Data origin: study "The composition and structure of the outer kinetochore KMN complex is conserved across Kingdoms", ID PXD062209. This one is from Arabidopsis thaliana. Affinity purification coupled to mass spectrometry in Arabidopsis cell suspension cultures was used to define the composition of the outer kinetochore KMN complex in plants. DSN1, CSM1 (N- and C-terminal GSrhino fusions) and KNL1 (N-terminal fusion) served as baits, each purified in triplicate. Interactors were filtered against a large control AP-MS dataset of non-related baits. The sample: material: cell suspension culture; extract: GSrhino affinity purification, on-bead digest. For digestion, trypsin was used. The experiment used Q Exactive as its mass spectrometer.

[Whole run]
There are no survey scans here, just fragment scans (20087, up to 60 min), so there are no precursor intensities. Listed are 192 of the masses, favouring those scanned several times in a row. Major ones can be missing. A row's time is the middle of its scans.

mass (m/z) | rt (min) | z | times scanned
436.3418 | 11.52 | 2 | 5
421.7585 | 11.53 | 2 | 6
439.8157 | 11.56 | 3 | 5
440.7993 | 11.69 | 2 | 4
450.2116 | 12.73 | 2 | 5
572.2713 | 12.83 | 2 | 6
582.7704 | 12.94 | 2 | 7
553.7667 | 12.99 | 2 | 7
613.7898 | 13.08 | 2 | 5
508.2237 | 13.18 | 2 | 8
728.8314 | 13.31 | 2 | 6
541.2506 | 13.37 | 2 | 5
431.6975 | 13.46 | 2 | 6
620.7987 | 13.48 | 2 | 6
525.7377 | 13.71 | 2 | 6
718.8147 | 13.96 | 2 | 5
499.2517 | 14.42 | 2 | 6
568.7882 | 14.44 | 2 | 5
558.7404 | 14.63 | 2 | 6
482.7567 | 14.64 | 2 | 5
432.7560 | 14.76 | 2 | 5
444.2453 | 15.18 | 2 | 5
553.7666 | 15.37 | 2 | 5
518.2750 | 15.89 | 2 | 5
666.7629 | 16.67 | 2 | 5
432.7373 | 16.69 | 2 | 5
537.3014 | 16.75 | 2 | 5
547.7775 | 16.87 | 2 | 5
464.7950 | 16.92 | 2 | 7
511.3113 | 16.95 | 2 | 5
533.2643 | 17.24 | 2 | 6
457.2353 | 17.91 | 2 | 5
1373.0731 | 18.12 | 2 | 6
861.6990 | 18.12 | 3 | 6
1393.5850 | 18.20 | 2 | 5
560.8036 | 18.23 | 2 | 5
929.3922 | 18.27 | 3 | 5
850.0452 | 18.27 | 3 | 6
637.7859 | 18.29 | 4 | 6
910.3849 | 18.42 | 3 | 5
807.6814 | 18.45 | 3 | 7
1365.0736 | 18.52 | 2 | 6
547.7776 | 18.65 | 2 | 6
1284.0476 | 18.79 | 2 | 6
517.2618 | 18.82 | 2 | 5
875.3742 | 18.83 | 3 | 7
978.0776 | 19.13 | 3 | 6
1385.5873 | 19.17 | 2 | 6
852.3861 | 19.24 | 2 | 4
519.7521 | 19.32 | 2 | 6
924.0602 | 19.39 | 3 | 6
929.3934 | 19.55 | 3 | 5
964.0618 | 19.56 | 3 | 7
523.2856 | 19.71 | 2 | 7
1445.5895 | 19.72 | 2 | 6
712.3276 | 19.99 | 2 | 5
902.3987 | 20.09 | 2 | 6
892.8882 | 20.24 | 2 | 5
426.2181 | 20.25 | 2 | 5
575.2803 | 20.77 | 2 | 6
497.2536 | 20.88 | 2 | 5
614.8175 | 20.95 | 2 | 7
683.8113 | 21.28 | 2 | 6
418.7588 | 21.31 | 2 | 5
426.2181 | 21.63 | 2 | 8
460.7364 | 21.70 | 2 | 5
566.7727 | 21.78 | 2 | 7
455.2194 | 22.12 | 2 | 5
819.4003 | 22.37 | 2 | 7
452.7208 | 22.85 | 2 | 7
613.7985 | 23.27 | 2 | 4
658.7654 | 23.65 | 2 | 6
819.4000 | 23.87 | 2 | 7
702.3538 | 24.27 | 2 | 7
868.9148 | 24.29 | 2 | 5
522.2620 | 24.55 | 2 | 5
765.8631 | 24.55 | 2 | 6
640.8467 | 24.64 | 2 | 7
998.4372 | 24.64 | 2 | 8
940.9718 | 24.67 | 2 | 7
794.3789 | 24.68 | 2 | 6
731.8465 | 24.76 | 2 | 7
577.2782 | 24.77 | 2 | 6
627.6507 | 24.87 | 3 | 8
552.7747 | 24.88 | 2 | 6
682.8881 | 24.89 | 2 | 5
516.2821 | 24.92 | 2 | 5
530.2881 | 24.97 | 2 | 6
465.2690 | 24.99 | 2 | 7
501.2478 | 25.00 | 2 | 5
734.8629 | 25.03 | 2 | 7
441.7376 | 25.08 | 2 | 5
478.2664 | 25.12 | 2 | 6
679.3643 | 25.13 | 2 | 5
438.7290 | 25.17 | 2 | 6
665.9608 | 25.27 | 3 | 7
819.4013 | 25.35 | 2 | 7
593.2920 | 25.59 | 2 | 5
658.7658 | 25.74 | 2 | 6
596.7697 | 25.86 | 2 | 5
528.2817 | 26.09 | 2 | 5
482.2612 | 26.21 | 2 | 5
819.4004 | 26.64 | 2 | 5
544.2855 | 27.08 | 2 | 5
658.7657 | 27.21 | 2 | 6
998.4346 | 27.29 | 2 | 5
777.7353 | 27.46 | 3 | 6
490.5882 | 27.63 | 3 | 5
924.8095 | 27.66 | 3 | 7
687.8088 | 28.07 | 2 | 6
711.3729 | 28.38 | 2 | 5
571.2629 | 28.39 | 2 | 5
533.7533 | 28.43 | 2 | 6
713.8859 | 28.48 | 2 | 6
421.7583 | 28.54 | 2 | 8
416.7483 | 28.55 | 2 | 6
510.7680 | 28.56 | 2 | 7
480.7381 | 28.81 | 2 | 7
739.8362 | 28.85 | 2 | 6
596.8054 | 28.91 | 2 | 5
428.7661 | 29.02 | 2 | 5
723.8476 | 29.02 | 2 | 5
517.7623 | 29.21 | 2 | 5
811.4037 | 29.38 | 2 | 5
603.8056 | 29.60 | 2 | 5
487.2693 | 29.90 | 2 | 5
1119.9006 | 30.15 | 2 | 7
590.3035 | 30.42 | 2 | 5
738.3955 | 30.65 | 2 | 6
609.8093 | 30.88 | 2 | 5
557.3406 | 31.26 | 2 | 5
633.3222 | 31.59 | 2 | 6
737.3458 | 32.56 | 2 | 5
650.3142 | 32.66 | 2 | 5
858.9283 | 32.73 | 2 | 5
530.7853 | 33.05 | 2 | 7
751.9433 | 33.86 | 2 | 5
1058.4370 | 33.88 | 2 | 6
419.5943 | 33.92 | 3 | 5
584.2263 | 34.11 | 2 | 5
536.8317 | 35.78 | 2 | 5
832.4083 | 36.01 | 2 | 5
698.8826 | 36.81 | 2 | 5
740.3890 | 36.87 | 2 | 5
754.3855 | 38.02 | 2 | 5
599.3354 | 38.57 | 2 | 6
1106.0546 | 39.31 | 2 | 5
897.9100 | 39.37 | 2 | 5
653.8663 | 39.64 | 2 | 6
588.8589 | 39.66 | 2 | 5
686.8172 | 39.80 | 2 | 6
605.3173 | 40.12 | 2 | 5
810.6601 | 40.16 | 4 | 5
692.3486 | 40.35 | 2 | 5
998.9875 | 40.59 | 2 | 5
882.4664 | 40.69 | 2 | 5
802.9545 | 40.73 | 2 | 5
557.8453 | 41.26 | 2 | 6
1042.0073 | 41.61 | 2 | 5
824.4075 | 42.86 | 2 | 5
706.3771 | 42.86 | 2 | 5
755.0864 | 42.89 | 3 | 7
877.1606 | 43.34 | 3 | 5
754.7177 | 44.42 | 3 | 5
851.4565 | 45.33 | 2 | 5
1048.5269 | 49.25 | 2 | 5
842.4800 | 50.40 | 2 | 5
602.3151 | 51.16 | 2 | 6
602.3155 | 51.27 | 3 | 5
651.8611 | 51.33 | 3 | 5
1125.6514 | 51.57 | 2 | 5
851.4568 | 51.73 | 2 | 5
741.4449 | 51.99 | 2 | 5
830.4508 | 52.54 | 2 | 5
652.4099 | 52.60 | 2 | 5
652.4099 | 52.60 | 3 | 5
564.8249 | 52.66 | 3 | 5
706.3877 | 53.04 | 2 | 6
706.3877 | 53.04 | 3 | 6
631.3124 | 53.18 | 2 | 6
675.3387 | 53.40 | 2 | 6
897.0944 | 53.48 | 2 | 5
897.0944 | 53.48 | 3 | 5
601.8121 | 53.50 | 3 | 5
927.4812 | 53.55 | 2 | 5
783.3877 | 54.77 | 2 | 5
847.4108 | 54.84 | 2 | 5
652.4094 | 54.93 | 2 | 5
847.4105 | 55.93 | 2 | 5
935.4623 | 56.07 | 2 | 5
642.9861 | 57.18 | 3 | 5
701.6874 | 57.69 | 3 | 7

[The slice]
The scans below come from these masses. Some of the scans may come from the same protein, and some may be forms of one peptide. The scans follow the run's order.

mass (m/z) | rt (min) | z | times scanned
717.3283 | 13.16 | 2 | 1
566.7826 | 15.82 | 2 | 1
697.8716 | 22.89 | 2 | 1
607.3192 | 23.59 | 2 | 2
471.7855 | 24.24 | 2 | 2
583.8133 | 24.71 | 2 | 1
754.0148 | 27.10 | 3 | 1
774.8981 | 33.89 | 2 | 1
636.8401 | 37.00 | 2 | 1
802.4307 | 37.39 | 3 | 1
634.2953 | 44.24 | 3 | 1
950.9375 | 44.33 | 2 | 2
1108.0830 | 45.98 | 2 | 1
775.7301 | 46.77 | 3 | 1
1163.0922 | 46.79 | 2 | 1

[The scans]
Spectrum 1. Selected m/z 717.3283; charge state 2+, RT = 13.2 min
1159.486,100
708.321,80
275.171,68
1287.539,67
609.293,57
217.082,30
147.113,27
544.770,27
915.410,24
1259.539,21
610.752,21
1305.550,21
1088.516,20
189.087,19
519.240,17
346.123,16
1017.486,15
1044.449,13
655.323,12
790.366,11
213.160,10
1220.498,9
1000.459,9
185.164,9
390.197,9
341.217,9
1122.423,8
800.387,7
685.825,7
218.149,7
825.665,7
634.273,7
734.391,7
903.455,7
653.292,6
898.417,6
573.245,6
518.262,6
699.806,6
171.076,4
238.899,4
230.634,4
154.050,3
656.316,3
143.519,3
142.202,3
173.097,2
ID: SEEANLRDEDGAK - confident, 99%
Explained peaks: 1159.486 is b10, 708.321 is prec-H2O++, 275.171 is y3, 1287.539 is b12, 609.293 is y11++, 217.082 is b2, 147.113 is y1, 544.770 is y10++, 915.410 is b8, 1259.539 is a12, 1088.516 is y10, 189.087 is a2, 519.240 is y5, 346.123 is b3, 1017.486 is y9, 1044.449 is b9, 790.366 is y7, 1000.459 is y9-NH3, 390.197 is y4, 800.387 is b7, 218.149 is y2, 634.273 is y6, 903.455 is y8

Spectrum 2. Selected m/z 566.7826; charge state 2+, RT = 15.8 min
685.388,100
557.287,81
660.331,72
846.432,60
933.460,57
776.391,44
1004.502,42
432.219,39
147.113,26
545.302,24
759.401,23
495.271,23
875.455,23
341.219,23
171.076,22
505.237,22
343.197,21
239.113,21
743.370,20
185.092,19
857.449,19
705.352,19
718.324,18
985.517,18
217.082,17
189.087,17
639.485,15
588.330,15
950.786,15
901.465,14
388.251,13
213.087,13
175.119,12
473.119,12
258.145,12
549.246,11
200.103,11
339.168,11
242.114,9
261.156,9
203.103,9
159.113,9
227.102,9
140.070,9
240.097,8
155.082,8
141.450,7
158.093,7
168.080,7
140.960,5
ID: GAASSVDLGNNK - confident, 99%
Explained peaks: 660.331 is y6, 846.432 is y8, 933.460 is y9, 1004.502 is y10, 432.219 is y4, 147.113 is y1, 545.302 is y5, 759.401 is y7, 200.103 is b3, 261.156 is y2

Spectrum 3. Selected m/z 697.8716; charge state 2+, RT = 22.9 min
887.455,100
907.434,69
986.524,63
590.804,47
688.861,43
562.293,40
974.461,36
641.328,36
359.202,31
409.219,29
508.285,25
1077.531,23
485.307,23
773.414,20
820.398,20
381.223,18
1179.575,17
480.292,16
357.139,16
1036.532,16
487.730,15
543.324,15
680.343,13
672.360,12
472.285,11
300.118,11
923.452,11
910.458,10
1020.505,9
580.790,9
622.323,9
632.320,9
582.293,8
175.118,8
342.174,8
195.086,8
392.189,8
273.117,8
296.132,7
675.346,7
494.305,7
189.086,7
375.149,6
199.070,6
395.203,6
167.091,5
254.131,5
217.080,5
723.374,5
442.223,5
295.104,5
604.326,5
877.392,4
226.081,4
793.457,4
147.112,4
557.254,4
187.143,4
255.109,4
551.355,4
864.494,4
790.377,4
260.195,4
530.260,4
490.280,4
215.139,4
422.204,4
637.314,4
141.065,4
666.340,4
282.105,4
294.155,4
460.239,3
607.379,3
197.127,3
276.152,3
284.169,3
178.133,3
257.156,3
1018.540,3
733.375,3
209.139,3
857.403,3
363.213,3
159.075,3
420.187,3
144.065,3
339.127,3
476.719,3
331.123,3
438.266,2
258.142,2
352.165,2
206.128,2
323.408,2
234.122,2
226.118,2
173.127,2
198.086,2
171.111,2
ID: LTGHVNTEALPSR - confident, 99%
Explained peaks: 887.455 is y8, 986.524 is y9, 590.804 is y11++, 688.861 is prec-H2O++, 562.293 is y10++, 641.328 is y12++, 359.202 is y3, 409.219 is b4, 508.285 is b5, 773.414 is y7, 381.223 is a4, 480.292 is a5, 1036.532 is b10, 543.324 is y5, 672.360 is y6, 472.285 is y4, 923.452 is b9, 622.323 is b6, 632.320 is y12-H2O++, 582.293 is y11-NH3++, 175.118 is y1, 342.174 is y3-NH3, 195.086 is int. GH, 296.132 is int. TGH, 395.203 is int. TGHV, 167.091 is int. GH-CO, 723.374 is b7, 187.143 is a2, 490.280 is b5-H2O, 215.139 is b2, 141.065 is int. TG-H2O, 294.155 is int. GHV, 197.127 is b2-H2O, 159.075 is int. TG
Probably mixed in: DTTGLSSENTELK [z=2] - 147.112 is y1, 217.080 is b2, 260.195 is y2, 375.149 is b4, 604.326 is y5, 820.398 is y7, 907.434 is y8, 1077.531 is y10

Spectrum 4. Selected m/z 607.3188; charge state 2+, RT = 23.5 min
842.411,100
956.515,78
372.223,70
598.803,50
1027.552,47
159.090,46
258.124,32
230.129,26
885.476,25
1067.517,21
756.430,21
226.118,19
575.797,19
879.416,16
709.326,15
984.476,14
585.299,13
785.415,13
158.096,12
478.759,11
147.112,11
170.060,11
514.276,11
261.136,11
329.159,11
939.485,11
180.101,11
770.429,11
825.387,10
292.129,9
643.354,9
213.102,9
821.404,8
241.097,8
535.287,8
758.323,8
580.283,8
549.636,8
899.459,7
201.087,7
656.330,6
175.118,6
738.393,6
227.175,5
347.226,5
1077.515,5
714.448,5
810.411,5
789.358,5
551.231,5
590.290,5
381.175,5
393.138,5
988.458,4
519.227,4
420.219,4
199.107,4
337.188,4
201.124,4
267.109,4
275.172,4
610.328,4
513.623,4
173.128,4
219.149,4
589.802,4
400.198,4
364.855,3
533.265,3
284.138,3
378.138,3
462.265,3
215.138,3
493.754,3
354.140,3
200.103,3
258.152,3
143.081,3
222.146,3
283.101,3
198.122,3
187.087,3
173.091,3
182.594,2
ID: WAAEIRDPQK - confident, 99%
Explained peaks: 842.411 is b7, 956.515 is y8, 372.223 is y3, 598.803 is prec-NH3++, 1027.552 is y9, 159.090 is imm W, 258.124 is b2, 230.129 is a2, 885.476 is y7, 1067.517 is b9, 756.430 is y6, 226.118 is int. PQ, 478.759 is y8++, 147.112 is y1, 514.276 is y9++, 329.159 is b3, 825.387 is b7-NH3, 643.354 is y5, 201.087 is int. AE, 275.172 is y2, 143.081 is int. AA, 198.122 is int. PQ-CO, 173.091 is int. AE-CO

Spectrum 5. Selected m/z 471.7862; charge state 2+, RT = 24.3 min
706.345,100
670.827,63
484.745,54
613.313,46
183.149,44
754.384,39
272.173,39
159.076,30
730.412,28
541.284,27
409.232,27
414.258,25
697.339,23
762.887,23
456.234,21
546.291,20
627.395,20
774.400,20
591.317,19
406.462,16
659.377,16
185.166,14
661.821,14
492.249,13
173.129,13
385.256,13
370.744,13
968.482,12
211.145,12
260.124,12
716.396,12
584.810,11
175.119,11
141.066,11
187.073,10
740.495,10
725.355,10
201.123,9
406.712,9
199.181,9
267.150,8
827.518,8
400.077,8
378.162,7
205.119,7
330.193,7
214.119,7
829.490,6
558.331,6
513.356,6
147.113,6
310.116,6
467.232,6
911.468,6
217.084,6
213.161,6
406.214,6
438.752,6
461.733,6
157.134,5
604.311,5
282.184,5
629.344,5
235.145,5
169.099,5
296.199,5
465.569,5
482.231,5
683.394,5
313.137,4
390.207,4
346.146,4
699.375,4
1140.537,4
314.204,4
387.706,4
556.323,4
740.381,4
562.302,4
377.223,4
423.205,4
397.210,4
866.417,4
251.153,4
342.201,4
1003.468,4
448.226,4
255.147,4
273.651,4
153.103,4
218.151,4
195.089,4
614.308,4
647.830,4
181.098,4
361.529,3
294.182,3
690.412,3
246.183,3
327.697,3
ID: LVTASLNPK - probable, 85% or none of these - unlikely, 15%
Explained peaks: 730.412 is y7, 185.166 is a2, 829.490 is y8, 558.331 is y5, 147.113 is y1, 213.161 is b2, 296.199 is b3-H2O, 314.204 is b3

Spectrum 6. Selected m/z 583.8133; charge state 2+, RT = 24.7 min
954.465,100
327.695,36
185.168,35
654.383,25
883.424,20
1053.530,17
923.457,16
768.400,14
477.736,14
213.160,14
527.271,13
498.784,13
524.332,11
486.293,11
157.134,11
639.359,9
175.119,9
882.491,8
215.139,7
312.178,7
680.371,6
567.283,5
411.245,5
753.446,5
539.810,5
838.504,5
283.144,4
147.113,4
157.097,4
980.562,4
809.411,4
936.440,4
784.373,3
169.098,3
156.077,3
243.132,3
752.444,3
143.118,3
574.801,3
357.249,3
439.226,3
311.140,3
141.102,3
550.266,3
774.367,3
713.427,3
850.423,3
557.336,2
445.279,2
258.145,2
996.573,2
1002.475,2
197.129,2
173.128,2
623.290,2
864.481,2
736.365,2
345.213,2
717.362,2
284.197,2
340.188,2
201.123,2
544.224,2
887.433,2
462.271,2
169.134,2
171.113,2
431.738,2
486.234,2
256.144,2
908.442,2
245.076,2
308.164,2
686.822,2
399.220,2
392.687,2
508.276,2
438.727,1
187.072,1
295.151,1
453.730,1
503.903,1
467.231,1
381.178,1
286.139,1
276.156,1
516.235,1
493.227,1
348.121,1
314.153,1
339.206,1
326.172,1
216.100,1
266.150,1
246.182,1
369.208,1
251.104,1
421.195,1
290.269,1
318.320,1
ID: IVADEDLVHR - confident, 99%
Explained peaks: 954.465 is y8, 185.168 is a2, 883.424 is y7, 1053.530 is y9, 768.400 is y6, 477.736 is y8++, 213.160 is b2, 527.271 is y9++, 524.332 is y4, 639.359 is y5, 175.119 is y1, 312.178 is y2, 411.245 is y3, 143.118 is int. VA-CO, 574.801 is prec-H2O++, 284.197 is b3, 171.113 is int. VA, 245.076 is int. DE, 399.220 is b4, 187.072 is int. AD, 295.151 is y2-NH3, 286.139 is int. VAD

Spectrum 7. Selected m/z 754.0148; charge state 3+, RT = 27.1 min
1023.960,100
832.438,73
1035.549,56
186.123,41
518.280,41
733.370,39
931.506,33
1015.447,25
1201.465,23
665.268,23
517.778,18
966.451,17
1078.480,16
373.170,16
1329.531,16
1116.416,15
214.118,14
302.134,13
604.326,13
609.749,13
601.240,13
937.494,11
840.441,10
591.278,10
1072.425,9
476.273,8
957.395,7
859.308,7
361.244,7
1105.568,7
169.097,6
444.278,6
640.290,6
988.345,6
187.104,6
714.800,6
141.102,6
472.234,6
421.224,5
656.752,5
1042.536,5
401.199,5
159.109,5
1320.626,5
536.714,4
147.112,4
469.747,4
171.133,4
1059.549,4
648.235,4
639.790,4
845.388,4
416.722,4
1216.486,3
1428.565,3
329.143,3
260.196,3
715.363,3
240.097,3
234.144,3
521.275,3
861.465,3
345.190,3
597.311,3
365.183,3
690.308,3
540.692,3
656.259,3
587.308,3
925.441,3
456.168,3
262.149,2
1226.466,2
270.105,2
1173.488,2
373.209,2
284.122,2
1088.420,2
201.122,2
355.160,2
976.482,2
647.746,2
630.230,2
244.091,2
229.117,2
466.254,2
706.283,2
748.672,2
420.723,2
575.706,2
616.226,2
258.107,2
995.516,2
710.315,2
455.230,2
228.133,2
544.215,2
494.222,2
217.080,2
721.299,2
ID: NVDNQRDDDEQVVEQDTLK - confident, 99%
Explained peaks: 1023.960 is y17++, 832.438 is y7, 186.123 is a2, 733.370 is y6, 931.506 is y8, 1015.447 is y17-NH3++, 1201.465 is b10, 665.268 is b11++, 966.451 is y16++, 1329.531 is b11, 214.118 is b2, 604.326 is y5, 601.240 is b10++, 1072.425 is b9, 476.273 is y4, 957.395 is b8, 361.244 is y3, 714.800 is b12++, 656.752 is b11-NH3++, 1042.536 is y9-NH3, 536.714 is b9++, 147.112 is y1, 1059.549 is y9, 845.388 is y14++, 416.722 is y7++, 329.143 is b3, 260.196 is y2, 715.363 is y6-H2O, 240.097 is int. EQ-H2O, 521.275 is y9-H2O++, 656.259 is b11-H2O++, 587.308 is y5-NH3, 201.122 is int. VE-CO, 244.091 is int. QD, 229.117 is int. VE, 466.254 is y8++, 706.283 is b12-NH3++, 258.107 is int. EQ, 710.315 is b6-NH3, 228.133 is int. QV, 217.080 is int. DT

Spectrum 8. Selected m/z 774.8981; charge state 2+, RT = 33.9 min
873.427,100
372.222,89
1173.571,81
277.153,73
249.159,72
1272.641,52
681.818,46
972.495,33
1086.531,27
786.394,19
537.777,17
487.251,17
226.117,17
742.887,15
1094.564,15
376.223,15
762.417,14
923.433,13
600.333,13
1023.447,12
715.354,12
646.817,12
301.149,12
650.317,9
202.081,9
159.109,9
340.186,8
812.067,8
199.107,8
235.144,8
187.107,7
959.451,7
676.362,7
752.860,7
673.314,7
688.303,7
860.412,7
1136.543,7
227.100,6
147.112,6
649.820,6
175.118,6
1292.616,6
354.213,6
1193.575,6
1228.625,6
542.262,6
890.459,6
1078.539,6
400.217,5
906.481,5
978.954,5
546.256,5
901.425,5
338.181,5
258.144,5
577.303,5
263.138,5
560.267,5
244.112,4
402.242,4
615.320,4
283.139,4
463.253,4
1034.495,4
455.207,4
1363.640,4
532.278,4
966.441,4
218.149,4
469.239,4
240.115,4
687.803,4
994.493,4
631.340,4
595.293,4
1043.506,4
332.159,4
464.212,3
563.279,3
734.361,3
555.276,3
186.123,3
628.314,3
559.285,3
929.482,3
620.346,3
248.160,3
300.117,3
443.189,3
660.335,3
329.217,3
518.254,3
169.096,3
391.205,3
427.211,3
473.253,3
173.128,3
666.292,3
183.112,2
ID: IYVSNVSADIDPQK - confident, 99%
Explained peaks: 873.427 is y8, 372.222 is y3, 1173.571 is y11, 277.153 is b2, 249.159 is a2, 1272.641 is y12, 972.495 is y9, 1086.531 is y10, 786.394 is y7, 487.251 is y4, 226.117 is int. PQ, 376.223 is b3, 600.333 is y5, 715.354 is y6, 301.149 is int. VSN, 202.081 is int. SN, 235.144 is int. YV-CO, 187.107 is int. VS, 676.362 is b6, 147.112 is y1, 354.213 is y3-H2O, 400.217 is int. VSNV, 258.144 is y2-NH3, 263.138 is int. YV, 560.267 is b5-NH3, 283.139 is int. VSN-H2O, 463.253 is b4, 469.239 is y4-H2O, 464.212 is int. YVSN, 628.314 is y12-NH3++, 559.285 is b5-H2O, 169.096 is int. VS-H2O

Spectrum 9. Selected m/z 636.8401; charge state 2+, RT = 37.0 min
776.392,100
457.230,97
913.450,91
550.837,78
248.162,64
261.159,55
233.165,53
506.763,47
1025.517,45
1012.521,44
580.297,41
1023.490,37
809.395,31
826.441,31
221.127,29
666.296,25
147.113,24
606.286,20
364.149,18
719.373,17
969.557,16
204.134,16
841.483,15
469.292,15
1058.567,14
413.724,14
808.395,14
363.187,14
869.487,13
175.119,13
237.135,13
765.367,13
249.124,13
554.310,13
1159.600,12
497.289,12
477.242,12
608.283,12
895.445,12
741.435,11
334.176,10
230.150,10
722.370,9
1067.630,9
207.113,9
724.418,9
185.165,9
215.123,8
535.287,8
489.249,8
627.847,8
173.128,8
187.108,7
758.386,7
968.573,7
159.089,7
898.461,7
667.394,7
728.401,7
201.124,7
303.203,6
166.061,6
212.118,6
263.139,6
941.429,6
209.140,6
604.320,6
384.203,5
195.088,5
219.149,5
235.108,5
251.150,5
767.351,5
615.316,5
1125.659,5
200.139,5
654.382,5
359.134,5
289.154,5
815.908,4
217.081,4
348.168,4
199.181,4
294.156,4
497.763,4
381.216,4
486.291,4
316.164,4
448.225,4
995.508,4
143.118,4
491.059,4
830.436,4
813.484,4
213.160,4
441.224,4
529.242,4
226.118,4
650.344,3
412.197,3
ID: IFVHGLGWDTK - confident, 99%
Explained peaks: 776.392 is y7, 457.230 is y8++, 913.450 is y8, 248.162 is y2, 261.159 is b2, 233.165 is a2, 506.763 is y9++, 1025.517 is b9, 1012.521 is y9, 580.297 is y10++, 147.113 is y1, 606.286 is y5, 719.373 is y6, 469.292 is a4, 363.187 is y3, 237.135 is int. VH, 554.310 is b5, 1159.600 is y10, 497.289 is b4, 895.445 is y8-H2O, 230.150 is y2-H2O, 724.418 is b7, 758.386 is y7-H2O, 159.089 is imm W, 667.394 is b6, 209.140 is int. VH-CO, 384.203 is int. FVH, 195.088 is int. HG, 359.134 is int. GWD, 217.081 is int. DT, 294.156 is int. VHG, 497.763 is y9-H2O++, 448.225 is y8-H2O++, 995.508 is y9-NH3, 441.224 is int. FVHG

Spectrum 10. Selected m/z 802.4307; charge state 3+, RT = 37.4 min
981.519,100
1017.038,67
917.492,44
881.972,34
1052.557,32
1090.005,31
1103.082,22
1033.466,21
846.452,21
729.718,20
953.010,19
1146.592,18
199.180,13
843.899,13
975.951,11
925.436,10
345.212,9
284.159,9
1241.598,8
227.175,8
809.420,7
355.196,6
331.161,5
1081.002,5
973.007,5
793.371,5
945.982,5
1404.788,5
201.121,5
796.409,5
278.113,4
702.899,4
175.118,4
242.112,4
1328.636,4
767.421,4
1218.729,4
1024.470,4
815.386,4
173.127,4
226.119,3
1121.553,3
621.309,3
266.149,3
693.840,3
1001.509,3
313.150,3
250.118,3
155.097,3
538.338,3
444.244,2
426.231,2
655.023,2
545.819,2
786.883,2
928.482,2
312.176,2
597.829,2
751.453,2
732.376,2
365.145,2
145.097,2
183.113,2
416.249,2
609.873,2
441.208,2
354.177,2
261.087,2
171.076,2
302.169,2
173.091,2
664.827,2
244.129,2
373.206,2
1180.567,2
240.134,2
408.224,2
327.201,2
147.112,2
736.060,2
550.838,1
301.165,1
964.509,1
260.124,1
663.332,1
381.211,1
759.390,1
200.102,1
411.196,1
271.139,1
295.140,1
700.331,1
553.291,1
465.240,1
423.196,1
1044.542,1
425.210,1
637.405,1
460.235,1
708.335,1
ID: LSTAAGAAASAEGEKPLENVILHR - confident, 99%
Explained peaks: 981.519 is y19++, 1017.038 is y20++, 917.492 is y17++, 881.972 is y16++, 1052.557 is y21++, 1103.082 is y22++, 846.452 is y15++, 953.010 is y18++, 1146.592 is y23++, 199.180 is int. IL-CO, 345.212 is a4, 284.159 is b3-H2O, 227.175 is int. IL, 355.196 is b4-H2O, 331.161 is int. STAA, 973.007 is y19-NH3++, 1404.788 is y12, 201.121 is b2, 702.899 is y12++, 175.118 is y1, 242.112 is int. STA-H2O, 767.421 is y13++, 1218.729 is y10, 173.127 is a2, 226.119 is int. TAA-H2O, 538.338 is y4, 444.244 is b5, 426.231 is b5-H2O, 545.819 is y9++, 312.176 is y2, 751.453 is y6, 145.097 is int. TA-CO, 183.113 is b2-H2O, 416.249 is a5, 609.873 is y10++, 302.169 is b3, 173.091 is int. TA, 244.129 is int. TAA, 373.206 is b4, 327.201 is int. NVI, 260.124 is int. STA, 200.102 is int. AAG, 271.139 is int. AAGA, 637.405 is y5

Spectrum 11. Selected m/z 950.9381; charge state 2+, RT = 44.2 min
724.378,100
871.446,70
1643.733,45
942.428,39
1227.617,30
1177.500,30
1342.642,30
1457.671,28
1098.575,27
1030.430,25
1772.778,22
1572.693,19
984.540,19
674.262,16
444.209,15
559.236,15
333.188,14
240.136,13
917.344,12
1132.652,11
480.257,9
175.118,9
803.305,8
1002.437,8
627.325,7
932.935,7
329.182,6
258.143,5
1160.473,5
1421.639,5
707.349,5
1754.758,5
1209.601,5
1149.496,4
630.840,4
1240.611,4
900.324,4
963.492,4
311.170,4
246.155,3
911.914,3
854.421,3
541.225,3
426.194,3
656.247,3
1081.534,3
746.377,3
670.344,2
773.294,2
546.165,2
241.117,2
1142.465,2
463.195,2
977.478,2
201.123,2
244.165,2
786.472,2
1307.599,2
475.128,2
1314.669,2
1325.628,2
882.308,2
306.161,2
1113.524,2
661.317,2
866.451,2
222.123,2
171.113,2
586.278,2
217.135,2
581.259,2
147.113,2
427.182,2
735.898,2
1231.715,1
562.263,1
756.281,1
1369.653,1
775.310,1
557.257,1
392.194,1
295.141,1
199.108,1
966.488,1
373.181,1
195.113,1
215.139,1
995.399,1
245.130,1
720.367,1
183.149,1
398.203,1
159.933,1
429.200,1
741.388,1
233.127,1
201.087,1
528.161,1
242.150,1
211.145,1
ID: KEADDDENIFPFFSAR - confident, 99%
Explained peaks: 724.378 is y6, 871.446 is y7, 1643.733 is y14, 942.428 is prec-NH3++, 1227.617 is y10, 1177.500 is b10, 1342.642 is y11, 1457.671 is y12, 1098.575 is y9, 1030.430 is b9, 1772.778 is y15, 1572.693 is y13, 674.262 is b6, 444.209 is b4, 559.236 is b5, 333.188 is y3, 240.136 is b2-H2O, 917.344 is b8, 480.257 is y4, 175.118 is y1, 803.305 is b7, 1002.437 is a9, 627.325 is y5, 329.182 is b3, 258.143 is b2, 1160.473 is b10-NH3, 707.349 is y6-NH3, 1754.758 is y15-H2O, 1209.601 is y10-H2O, 900.324 is b8-NH3, 311.170 is b3-H2O, 246.155 is y2, 854.421 is y7-NH3, 541.225 is b5-H2O, 426.194 is b4-H2O, 656.247 is b6-H2O, 241.117 is b2-NH3, 475.128 is int. DDDE, 1325.628 is y11-NH3, 217.135 is int. FP-CO, 427.182 is b4-NH3, 775.310 is a7, 392.194 is int. FPF, 245.130 is int. FP, 201.087 is int. EA

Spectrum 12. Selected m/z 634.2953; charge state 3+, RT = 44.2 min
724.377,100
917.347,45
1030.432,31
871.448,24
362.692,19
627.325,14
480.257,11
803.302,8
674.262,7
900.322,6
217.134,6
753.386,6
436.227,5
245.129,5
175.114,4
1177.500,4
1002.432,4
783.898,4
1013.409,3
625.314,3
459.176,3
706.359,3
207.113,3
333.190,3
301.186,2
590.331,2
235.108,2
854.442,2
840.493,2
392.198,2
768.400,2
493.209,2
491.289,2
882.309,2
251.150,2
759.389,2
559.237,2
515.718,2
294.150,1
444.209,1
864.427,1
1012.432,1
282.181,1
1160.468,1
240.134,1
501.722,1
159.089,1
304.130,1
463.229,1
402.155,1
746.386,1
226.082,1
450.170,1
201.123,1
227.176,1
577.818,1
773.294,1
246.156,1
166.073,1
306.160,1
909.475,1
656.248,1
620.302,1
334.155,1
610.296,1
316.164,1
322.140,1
Same neutral mass as scan 11, in a different charge state and at about the same time. The peaks in common include that scan's b9, b10, y2, y3, y4, y5, y6 and y7.
ID: KEADDDENIFPFFSAR - confident, 99%
Explained peaks: 724.377 is y6, 917.347 is b8, 1030.432 is b9, 871.448 is y7, 362.692 is y6++, 627.325 is y5, 480.257 is y4, 803.302 is b7, 674.262 is b6, 900.322 is b8-NH3, 217.134 is int. FP-CO, 436.227 is y7++, 245.129 is int. FP, 1177.500 is b10, 1002.432 is a9, 1013.409 is b9-NH3, 459.176 is b8++, 207.113 is int. FS-CO, 333.190 is y3, 301.186 is a3, 235.108 is int. FS, 392.198 is int. FPF, 559.237 is b5, 515.718 is b9++, 444.209 is b4, 1160.468 is b10-NH3, 240.134 is b2-H2O, 463.229 is y4-NH3, 402.155 is b7++, 450.170 is b8-H2O++, 246.156 is y2, 656.248 is b6-H2O, 610.296 is y5-NH3, 316.164 is y3-NH3

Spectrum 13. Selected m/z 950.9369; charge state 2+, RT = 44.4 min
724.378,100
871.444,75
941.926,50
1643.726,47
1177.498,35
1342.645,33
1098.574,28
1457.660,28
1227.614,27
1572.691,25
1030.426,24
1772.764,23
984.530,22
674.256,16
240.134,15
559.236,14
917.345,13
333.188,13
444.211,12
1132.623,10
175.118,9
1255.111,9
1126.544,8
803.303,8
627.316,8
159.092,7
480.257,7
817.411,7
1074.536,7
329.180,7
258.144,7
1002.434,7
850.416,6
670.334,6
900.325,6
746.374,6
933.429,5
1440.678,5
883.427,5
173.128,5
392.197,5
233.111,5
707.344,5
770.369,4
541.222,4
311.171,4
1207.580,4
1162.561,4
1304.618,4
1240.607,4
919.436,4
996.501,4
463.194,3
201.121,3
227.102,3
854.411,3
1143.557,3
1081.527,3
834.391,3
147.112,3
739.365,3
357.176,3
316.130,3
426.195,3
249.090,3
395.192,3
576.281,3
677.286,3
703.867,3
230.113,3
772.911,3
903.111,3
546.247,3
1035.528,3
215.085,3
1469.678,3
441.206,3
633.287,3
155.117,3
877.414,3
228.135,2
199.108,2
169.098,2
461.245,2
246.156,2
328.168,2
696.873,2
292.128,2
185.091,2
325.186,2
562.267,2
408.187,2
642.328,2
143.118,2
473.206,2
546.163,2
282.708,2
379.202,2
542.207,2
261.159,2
Same precursor as scan 11 and at about the same time. The peaks in common include scan 11's y7, y9, y10, y11, y12, y13, y14 and y15.
ID: KEADDDENIFPFFSAR - confident, 99%
Explained peaks: 724.378 is y6, 871.444 is y7, 941.926 is prec-H2O++, 1643.726 is y14, 1177.498 is b10, 1342.645 is y11, 1098.574 is y9, 1457.660 is y12, 1227.614 is y10, 1572.691 is y13, 1030.426 is b9, 1772.764 is y15, 984.530 is y8, 674.256 is b6, 240.134 is b2-H2O, 559.236 is b5, 917.345 is b8, 333.188 is y3, 444.211 is b4, 175.118 is y1, 803.303 is b7, 627.316 is y5, 480.257 is y4, 329.180 is b3, 258.144 is b2, 1002.434 is a9, 900.325 is b8-NH3, 392.197 is int. FPF, 707.344 is y6-NH3, 541.222 is b5-H2O, 311.171 is b3-H2O, 854.411 is y7-NH3, 1081.527 is y9-NH3, 357.176 is int. ENI, 426.195 is b4-H2O, 228.135 is int. NI, 246.156 is y2, 542.207 is b5-NH3, 261.159 is int. IF

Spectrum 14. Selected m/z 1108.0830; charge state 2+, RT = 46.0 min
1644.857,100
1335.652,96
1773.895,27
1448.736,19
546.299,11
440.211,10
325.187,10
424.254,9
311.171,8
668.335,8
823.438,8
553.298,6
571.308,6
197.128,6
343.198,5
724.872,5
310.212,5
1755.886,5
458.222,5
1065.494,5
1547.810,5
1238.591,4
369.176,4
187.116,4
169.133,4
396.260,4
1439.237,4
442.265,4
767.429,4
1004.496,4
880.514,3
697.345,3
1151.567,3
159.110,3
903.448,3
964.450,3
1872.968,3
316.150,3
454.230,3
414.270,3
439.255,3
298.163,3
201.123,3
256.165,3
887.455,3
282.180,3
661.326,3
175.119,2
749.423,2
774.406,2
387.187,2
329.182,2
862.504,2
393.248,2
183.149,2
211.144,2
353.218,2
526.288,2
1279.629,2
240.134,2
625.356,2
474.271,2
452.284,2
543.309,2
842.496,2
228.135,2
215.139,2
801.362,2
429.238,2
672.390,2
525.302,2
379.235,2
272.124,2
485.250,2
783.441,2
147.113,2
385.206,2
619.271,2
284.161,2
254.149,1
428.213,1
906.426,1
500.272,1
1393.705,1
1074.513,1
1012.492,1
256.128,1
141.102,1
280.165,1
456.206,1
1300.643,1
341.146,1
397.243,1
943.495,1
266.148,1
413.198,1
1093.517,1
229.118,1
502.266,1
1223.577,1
ID: AALSVEPVLPSFTEIDSGNLR - confident, 99%
Explained peaks: 1644.857 is y15, 1335.652 is y12, 1773.895 is y16, 1448.736 is y13, 546.299 is y5, 325.187 is b4-H2O, 424.254 is b5-H2O, 668.335 is y12++, 553.298 is b6-H2O, 571.308 is b6, 197.128 is int. PV, 343.198 is b4, 724.872 is y13++, 310.212 is int. PVL, 1755.886 is y16-H2O, 1547.810 is y14, 1238.591 is y11, 169.133 is int. PV-CO, 442.265 is b5, 767.429 is b8, 1004.496 is y9, 880.514 is b9, 1151.567 is y10, 903.448 is y8, 1872.968 is y17, 316.150 is int. SVE, 414.270 is a5, 439.255 is int. EPVL, 201.123 is int. LS, 256.165 is b3, 887.455 is y16++, 661.326 is y6, 175.119 is y1, 749.423 is b8-H2O, 774.406 is y7, 862.504 is b9-H2O, 183.149 is int. LP-CO, 211.144 is int. LP, 228.135 is int. NL, 397.243 is int. VLPS, 229.118 is int. VE

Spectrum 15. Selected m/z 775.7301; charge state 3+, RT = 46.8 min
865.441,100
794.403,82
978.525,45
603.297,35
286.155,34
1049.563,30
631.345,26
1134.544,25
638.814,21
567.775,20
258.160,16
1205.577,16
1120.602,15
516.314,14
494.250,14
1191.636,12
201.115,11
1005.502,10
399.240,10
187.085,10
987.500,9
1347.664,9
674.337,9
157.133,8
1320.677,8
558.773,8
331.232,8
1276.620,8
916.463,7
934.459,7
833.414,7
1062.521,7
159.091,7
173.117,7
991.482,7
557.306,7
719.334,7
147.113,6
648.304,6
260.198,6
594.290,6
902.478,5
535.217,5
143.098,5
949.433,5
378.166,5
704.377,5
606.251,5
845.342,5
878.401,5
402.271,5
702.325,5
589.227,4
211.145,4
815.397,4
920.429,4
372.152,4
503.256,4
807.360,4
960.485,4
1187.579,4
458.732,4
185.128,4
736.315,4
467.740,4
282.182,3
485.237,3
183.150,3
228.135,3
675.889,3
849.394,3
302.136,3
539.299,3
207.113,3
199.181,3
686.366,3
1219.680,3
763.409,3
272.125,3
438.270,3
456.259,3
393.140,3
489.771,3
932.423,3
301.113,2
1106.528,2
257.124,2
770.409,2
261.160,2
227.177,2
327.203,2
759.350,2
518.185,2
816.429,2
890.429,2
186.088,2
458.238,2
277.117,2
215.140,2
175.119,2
ID: VWLGTFETAEAAALAYDNAALK - confident, 99%
Explained peaks: 865.441 is y8, 794.403 is y7, 978.525 is y9, 286.155 is b2, 1049.563 is y10, 631.345 is y6, 1134.544 is b10, 258.160 is a2, 1205.577 is b11, 1120.602 is y11, 516.314 is y5, 1191.636 is y12, 1005.502 is b9, 399.240 is b3, 987.500 is b9-H2O, 1347.664 is b13, 157.133 is int. AL-CO, 1320.677 is y13, 331.232 is y3, 1276.620 is b12, 916.463 is b8-H2O, 934.459 is b8, 833.414 is b7, 159.091 is imm W, 557.306 is b5, 147.113 is y1, 260.198 is y2, 378.166 is int. TFE, 704.377 is b6, 402.271 is y4, 372.152 is int. DNAA, 1187.579 is b11-H2O, 185.128 is int. AL, 302.136 is int. ETA, 539.299 is b5-H2O, 686.366 is b6-H2O, 272.125 is int. AEA, 456.259 is b4, 393.140 is int. YDN, 489.771 is y9++, 301.113 is int. DNA, 257.124 is int. NAA, 327.203 is int. AAAL, 186.088 is int. NA, 458.238 is int. WLGT, 277.117 is int. FE

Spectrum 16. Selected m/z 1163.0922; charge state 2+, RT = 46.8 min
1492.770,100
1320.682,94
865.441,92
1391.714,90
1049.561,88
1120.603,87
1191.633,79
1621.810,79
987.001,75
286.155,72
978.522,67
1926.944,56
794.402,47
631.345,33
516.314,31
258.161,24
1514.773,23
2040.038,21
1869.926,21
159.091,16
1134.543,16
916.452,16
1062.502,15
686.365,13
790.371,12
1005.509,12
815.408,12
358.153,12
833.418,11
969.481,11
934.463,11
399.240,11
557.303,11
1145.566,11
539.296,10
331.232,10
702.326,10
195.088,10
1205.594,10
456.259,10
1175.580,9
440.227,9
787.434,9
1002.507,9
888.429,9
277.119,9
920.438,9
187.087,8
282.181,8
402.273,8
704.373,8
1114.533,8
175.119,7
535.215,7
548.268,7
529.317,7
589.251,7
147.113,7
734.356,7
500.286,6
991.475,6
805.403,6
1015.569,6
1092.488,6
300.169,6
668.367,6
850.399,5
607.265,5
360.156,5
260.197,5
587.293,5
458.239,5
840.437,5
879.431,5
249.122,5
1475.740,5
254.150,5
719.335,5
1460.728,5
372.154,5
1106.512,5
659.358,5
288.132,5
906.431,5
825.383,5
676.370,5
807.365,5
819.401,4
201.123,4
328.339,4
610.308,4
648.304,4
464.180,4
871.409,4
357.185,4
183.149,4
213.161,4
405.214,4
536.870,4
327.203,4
Same neutral mass as scan 15, at another charge and at about the same time. Shared peaks include that scan's y6, y7, y8, y9, y10, y11, y12 and y13.
ID: VWLGTFETAEAAALAYDNAALK - confident, 99%
Explained peaks: 1492.770 is y15, 1320.682 is y13, 865.441 is y8, 1391.714 is y14, 1049.561 is y10, 1120.603 is y11, 1191.633 is y12, 1621.810 is y16, 286.155 is b2, 978.522 is y9, 1926.944 is y19, 794.402 is y7, 631.345 is y6, 516.314 is y5, 258.161 is a2, 2040.038 is y20, 1869.926 is y18, 159.091 is imm W, 1134.543 is b10, 916.452 is b8-H2O, 686.365 is b6-H2O, 1005.509 is b9, 815.408 is b7-H2O, 833.418 is b7, 934.463 is b8, 399.240 is b3, 557.303 is b5, 539.296 is b5-H2O, 331.232 is y3, 1205.594 is b11, 456.259 is b4, 277.119 is int. FE, 402.273 is y4, 704.373 is b6, 529.317 is a5, 147.113 is y1, 300.169 is int. WL, 260.197 is y2, 458.239 is int. WLGT, 249.122 is int. TF, 1475.740 is y15-NH3, 1460.728 is b14, 372.154 is int. DNAA, 464.180 is int. AYDN, 327.203 is int. AAAL

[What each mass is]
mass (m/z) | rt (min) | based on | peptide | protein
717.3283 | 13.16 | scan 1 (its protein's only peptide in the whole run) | SEEANLRDEDGAK | Uncharacterized protein (A0A5S9XE43) (rests on one peptide)
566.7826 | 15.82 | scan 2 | GAASSVDLGNNK | ZOP1
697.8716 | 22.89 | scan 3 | LTGHVNTEALPSR | WHY2
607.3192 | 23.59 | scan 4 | WAAEIRDPQK | ERF115
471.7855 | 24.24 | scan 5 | LVTASLNPK | ZOP1
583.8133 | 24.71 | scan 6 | IVADEDLVHR | UBA2B
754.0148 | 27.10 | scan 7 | NVDNQRDDDEQVVEQDTLK | UBA2B
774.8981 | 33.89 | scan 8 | IYVSNVSADIDPQK | UBA2B
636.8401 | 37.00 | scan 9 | IFVHGLGWDTK | UBA2B (or a close relative)
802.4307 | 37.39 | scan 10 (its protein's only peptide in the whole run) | LSTAAGAAASAEGEKPLENVILHR | hypothetical protein (A0A7G2E9Y2) (rests on one peptide)
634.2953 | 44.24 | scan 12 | KEADDDENIFPFFSAR | ERF115
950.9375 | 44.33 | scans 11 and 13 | KEADDDENIFPFFSAR | ERF115
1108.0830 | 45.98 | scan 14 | AALSVEPVLPSFTEIDSGNLR | WHY2
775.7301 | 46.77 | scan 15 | VWLGTFETAEAAALAYDNAALK | ERF115
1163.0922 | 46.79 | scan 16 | VWLGTFETAEAAALAYDNAALK | ERF115

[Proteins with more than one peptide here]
- Scans 2 and 5: 2 peptides of Zinc finger protein ZOP1 (ZOP1, Q7XA66). These scans cover residues 174-182 and 187-198 of its 242 residues.
- Scans 3 and 14: 2 peptides of Single-stranded DNA-binding protein WHY2, mitochondrial (WHY2, Q8VYF7). These scans cover residues 65-85 and 209-221 of its 238 residues.
- Scans 4, 11, 12, 13, 15 and 16: 3 peptides of Ethylene-responsive transcription factor ERF115 (ERF115, Q9LY29). These scans cover residues 21-36, 103-112 and 116-137 of its 263 residues.
- Scans 6, 7, 8 and 9: 4 peptides of UBP1-associated protein 2B (UBA2B, O80678). These scans cover residues 34-52, 119-128, 130-140 and 229-242 of its 451 residues. 1 of the peptides could also come from a close relative.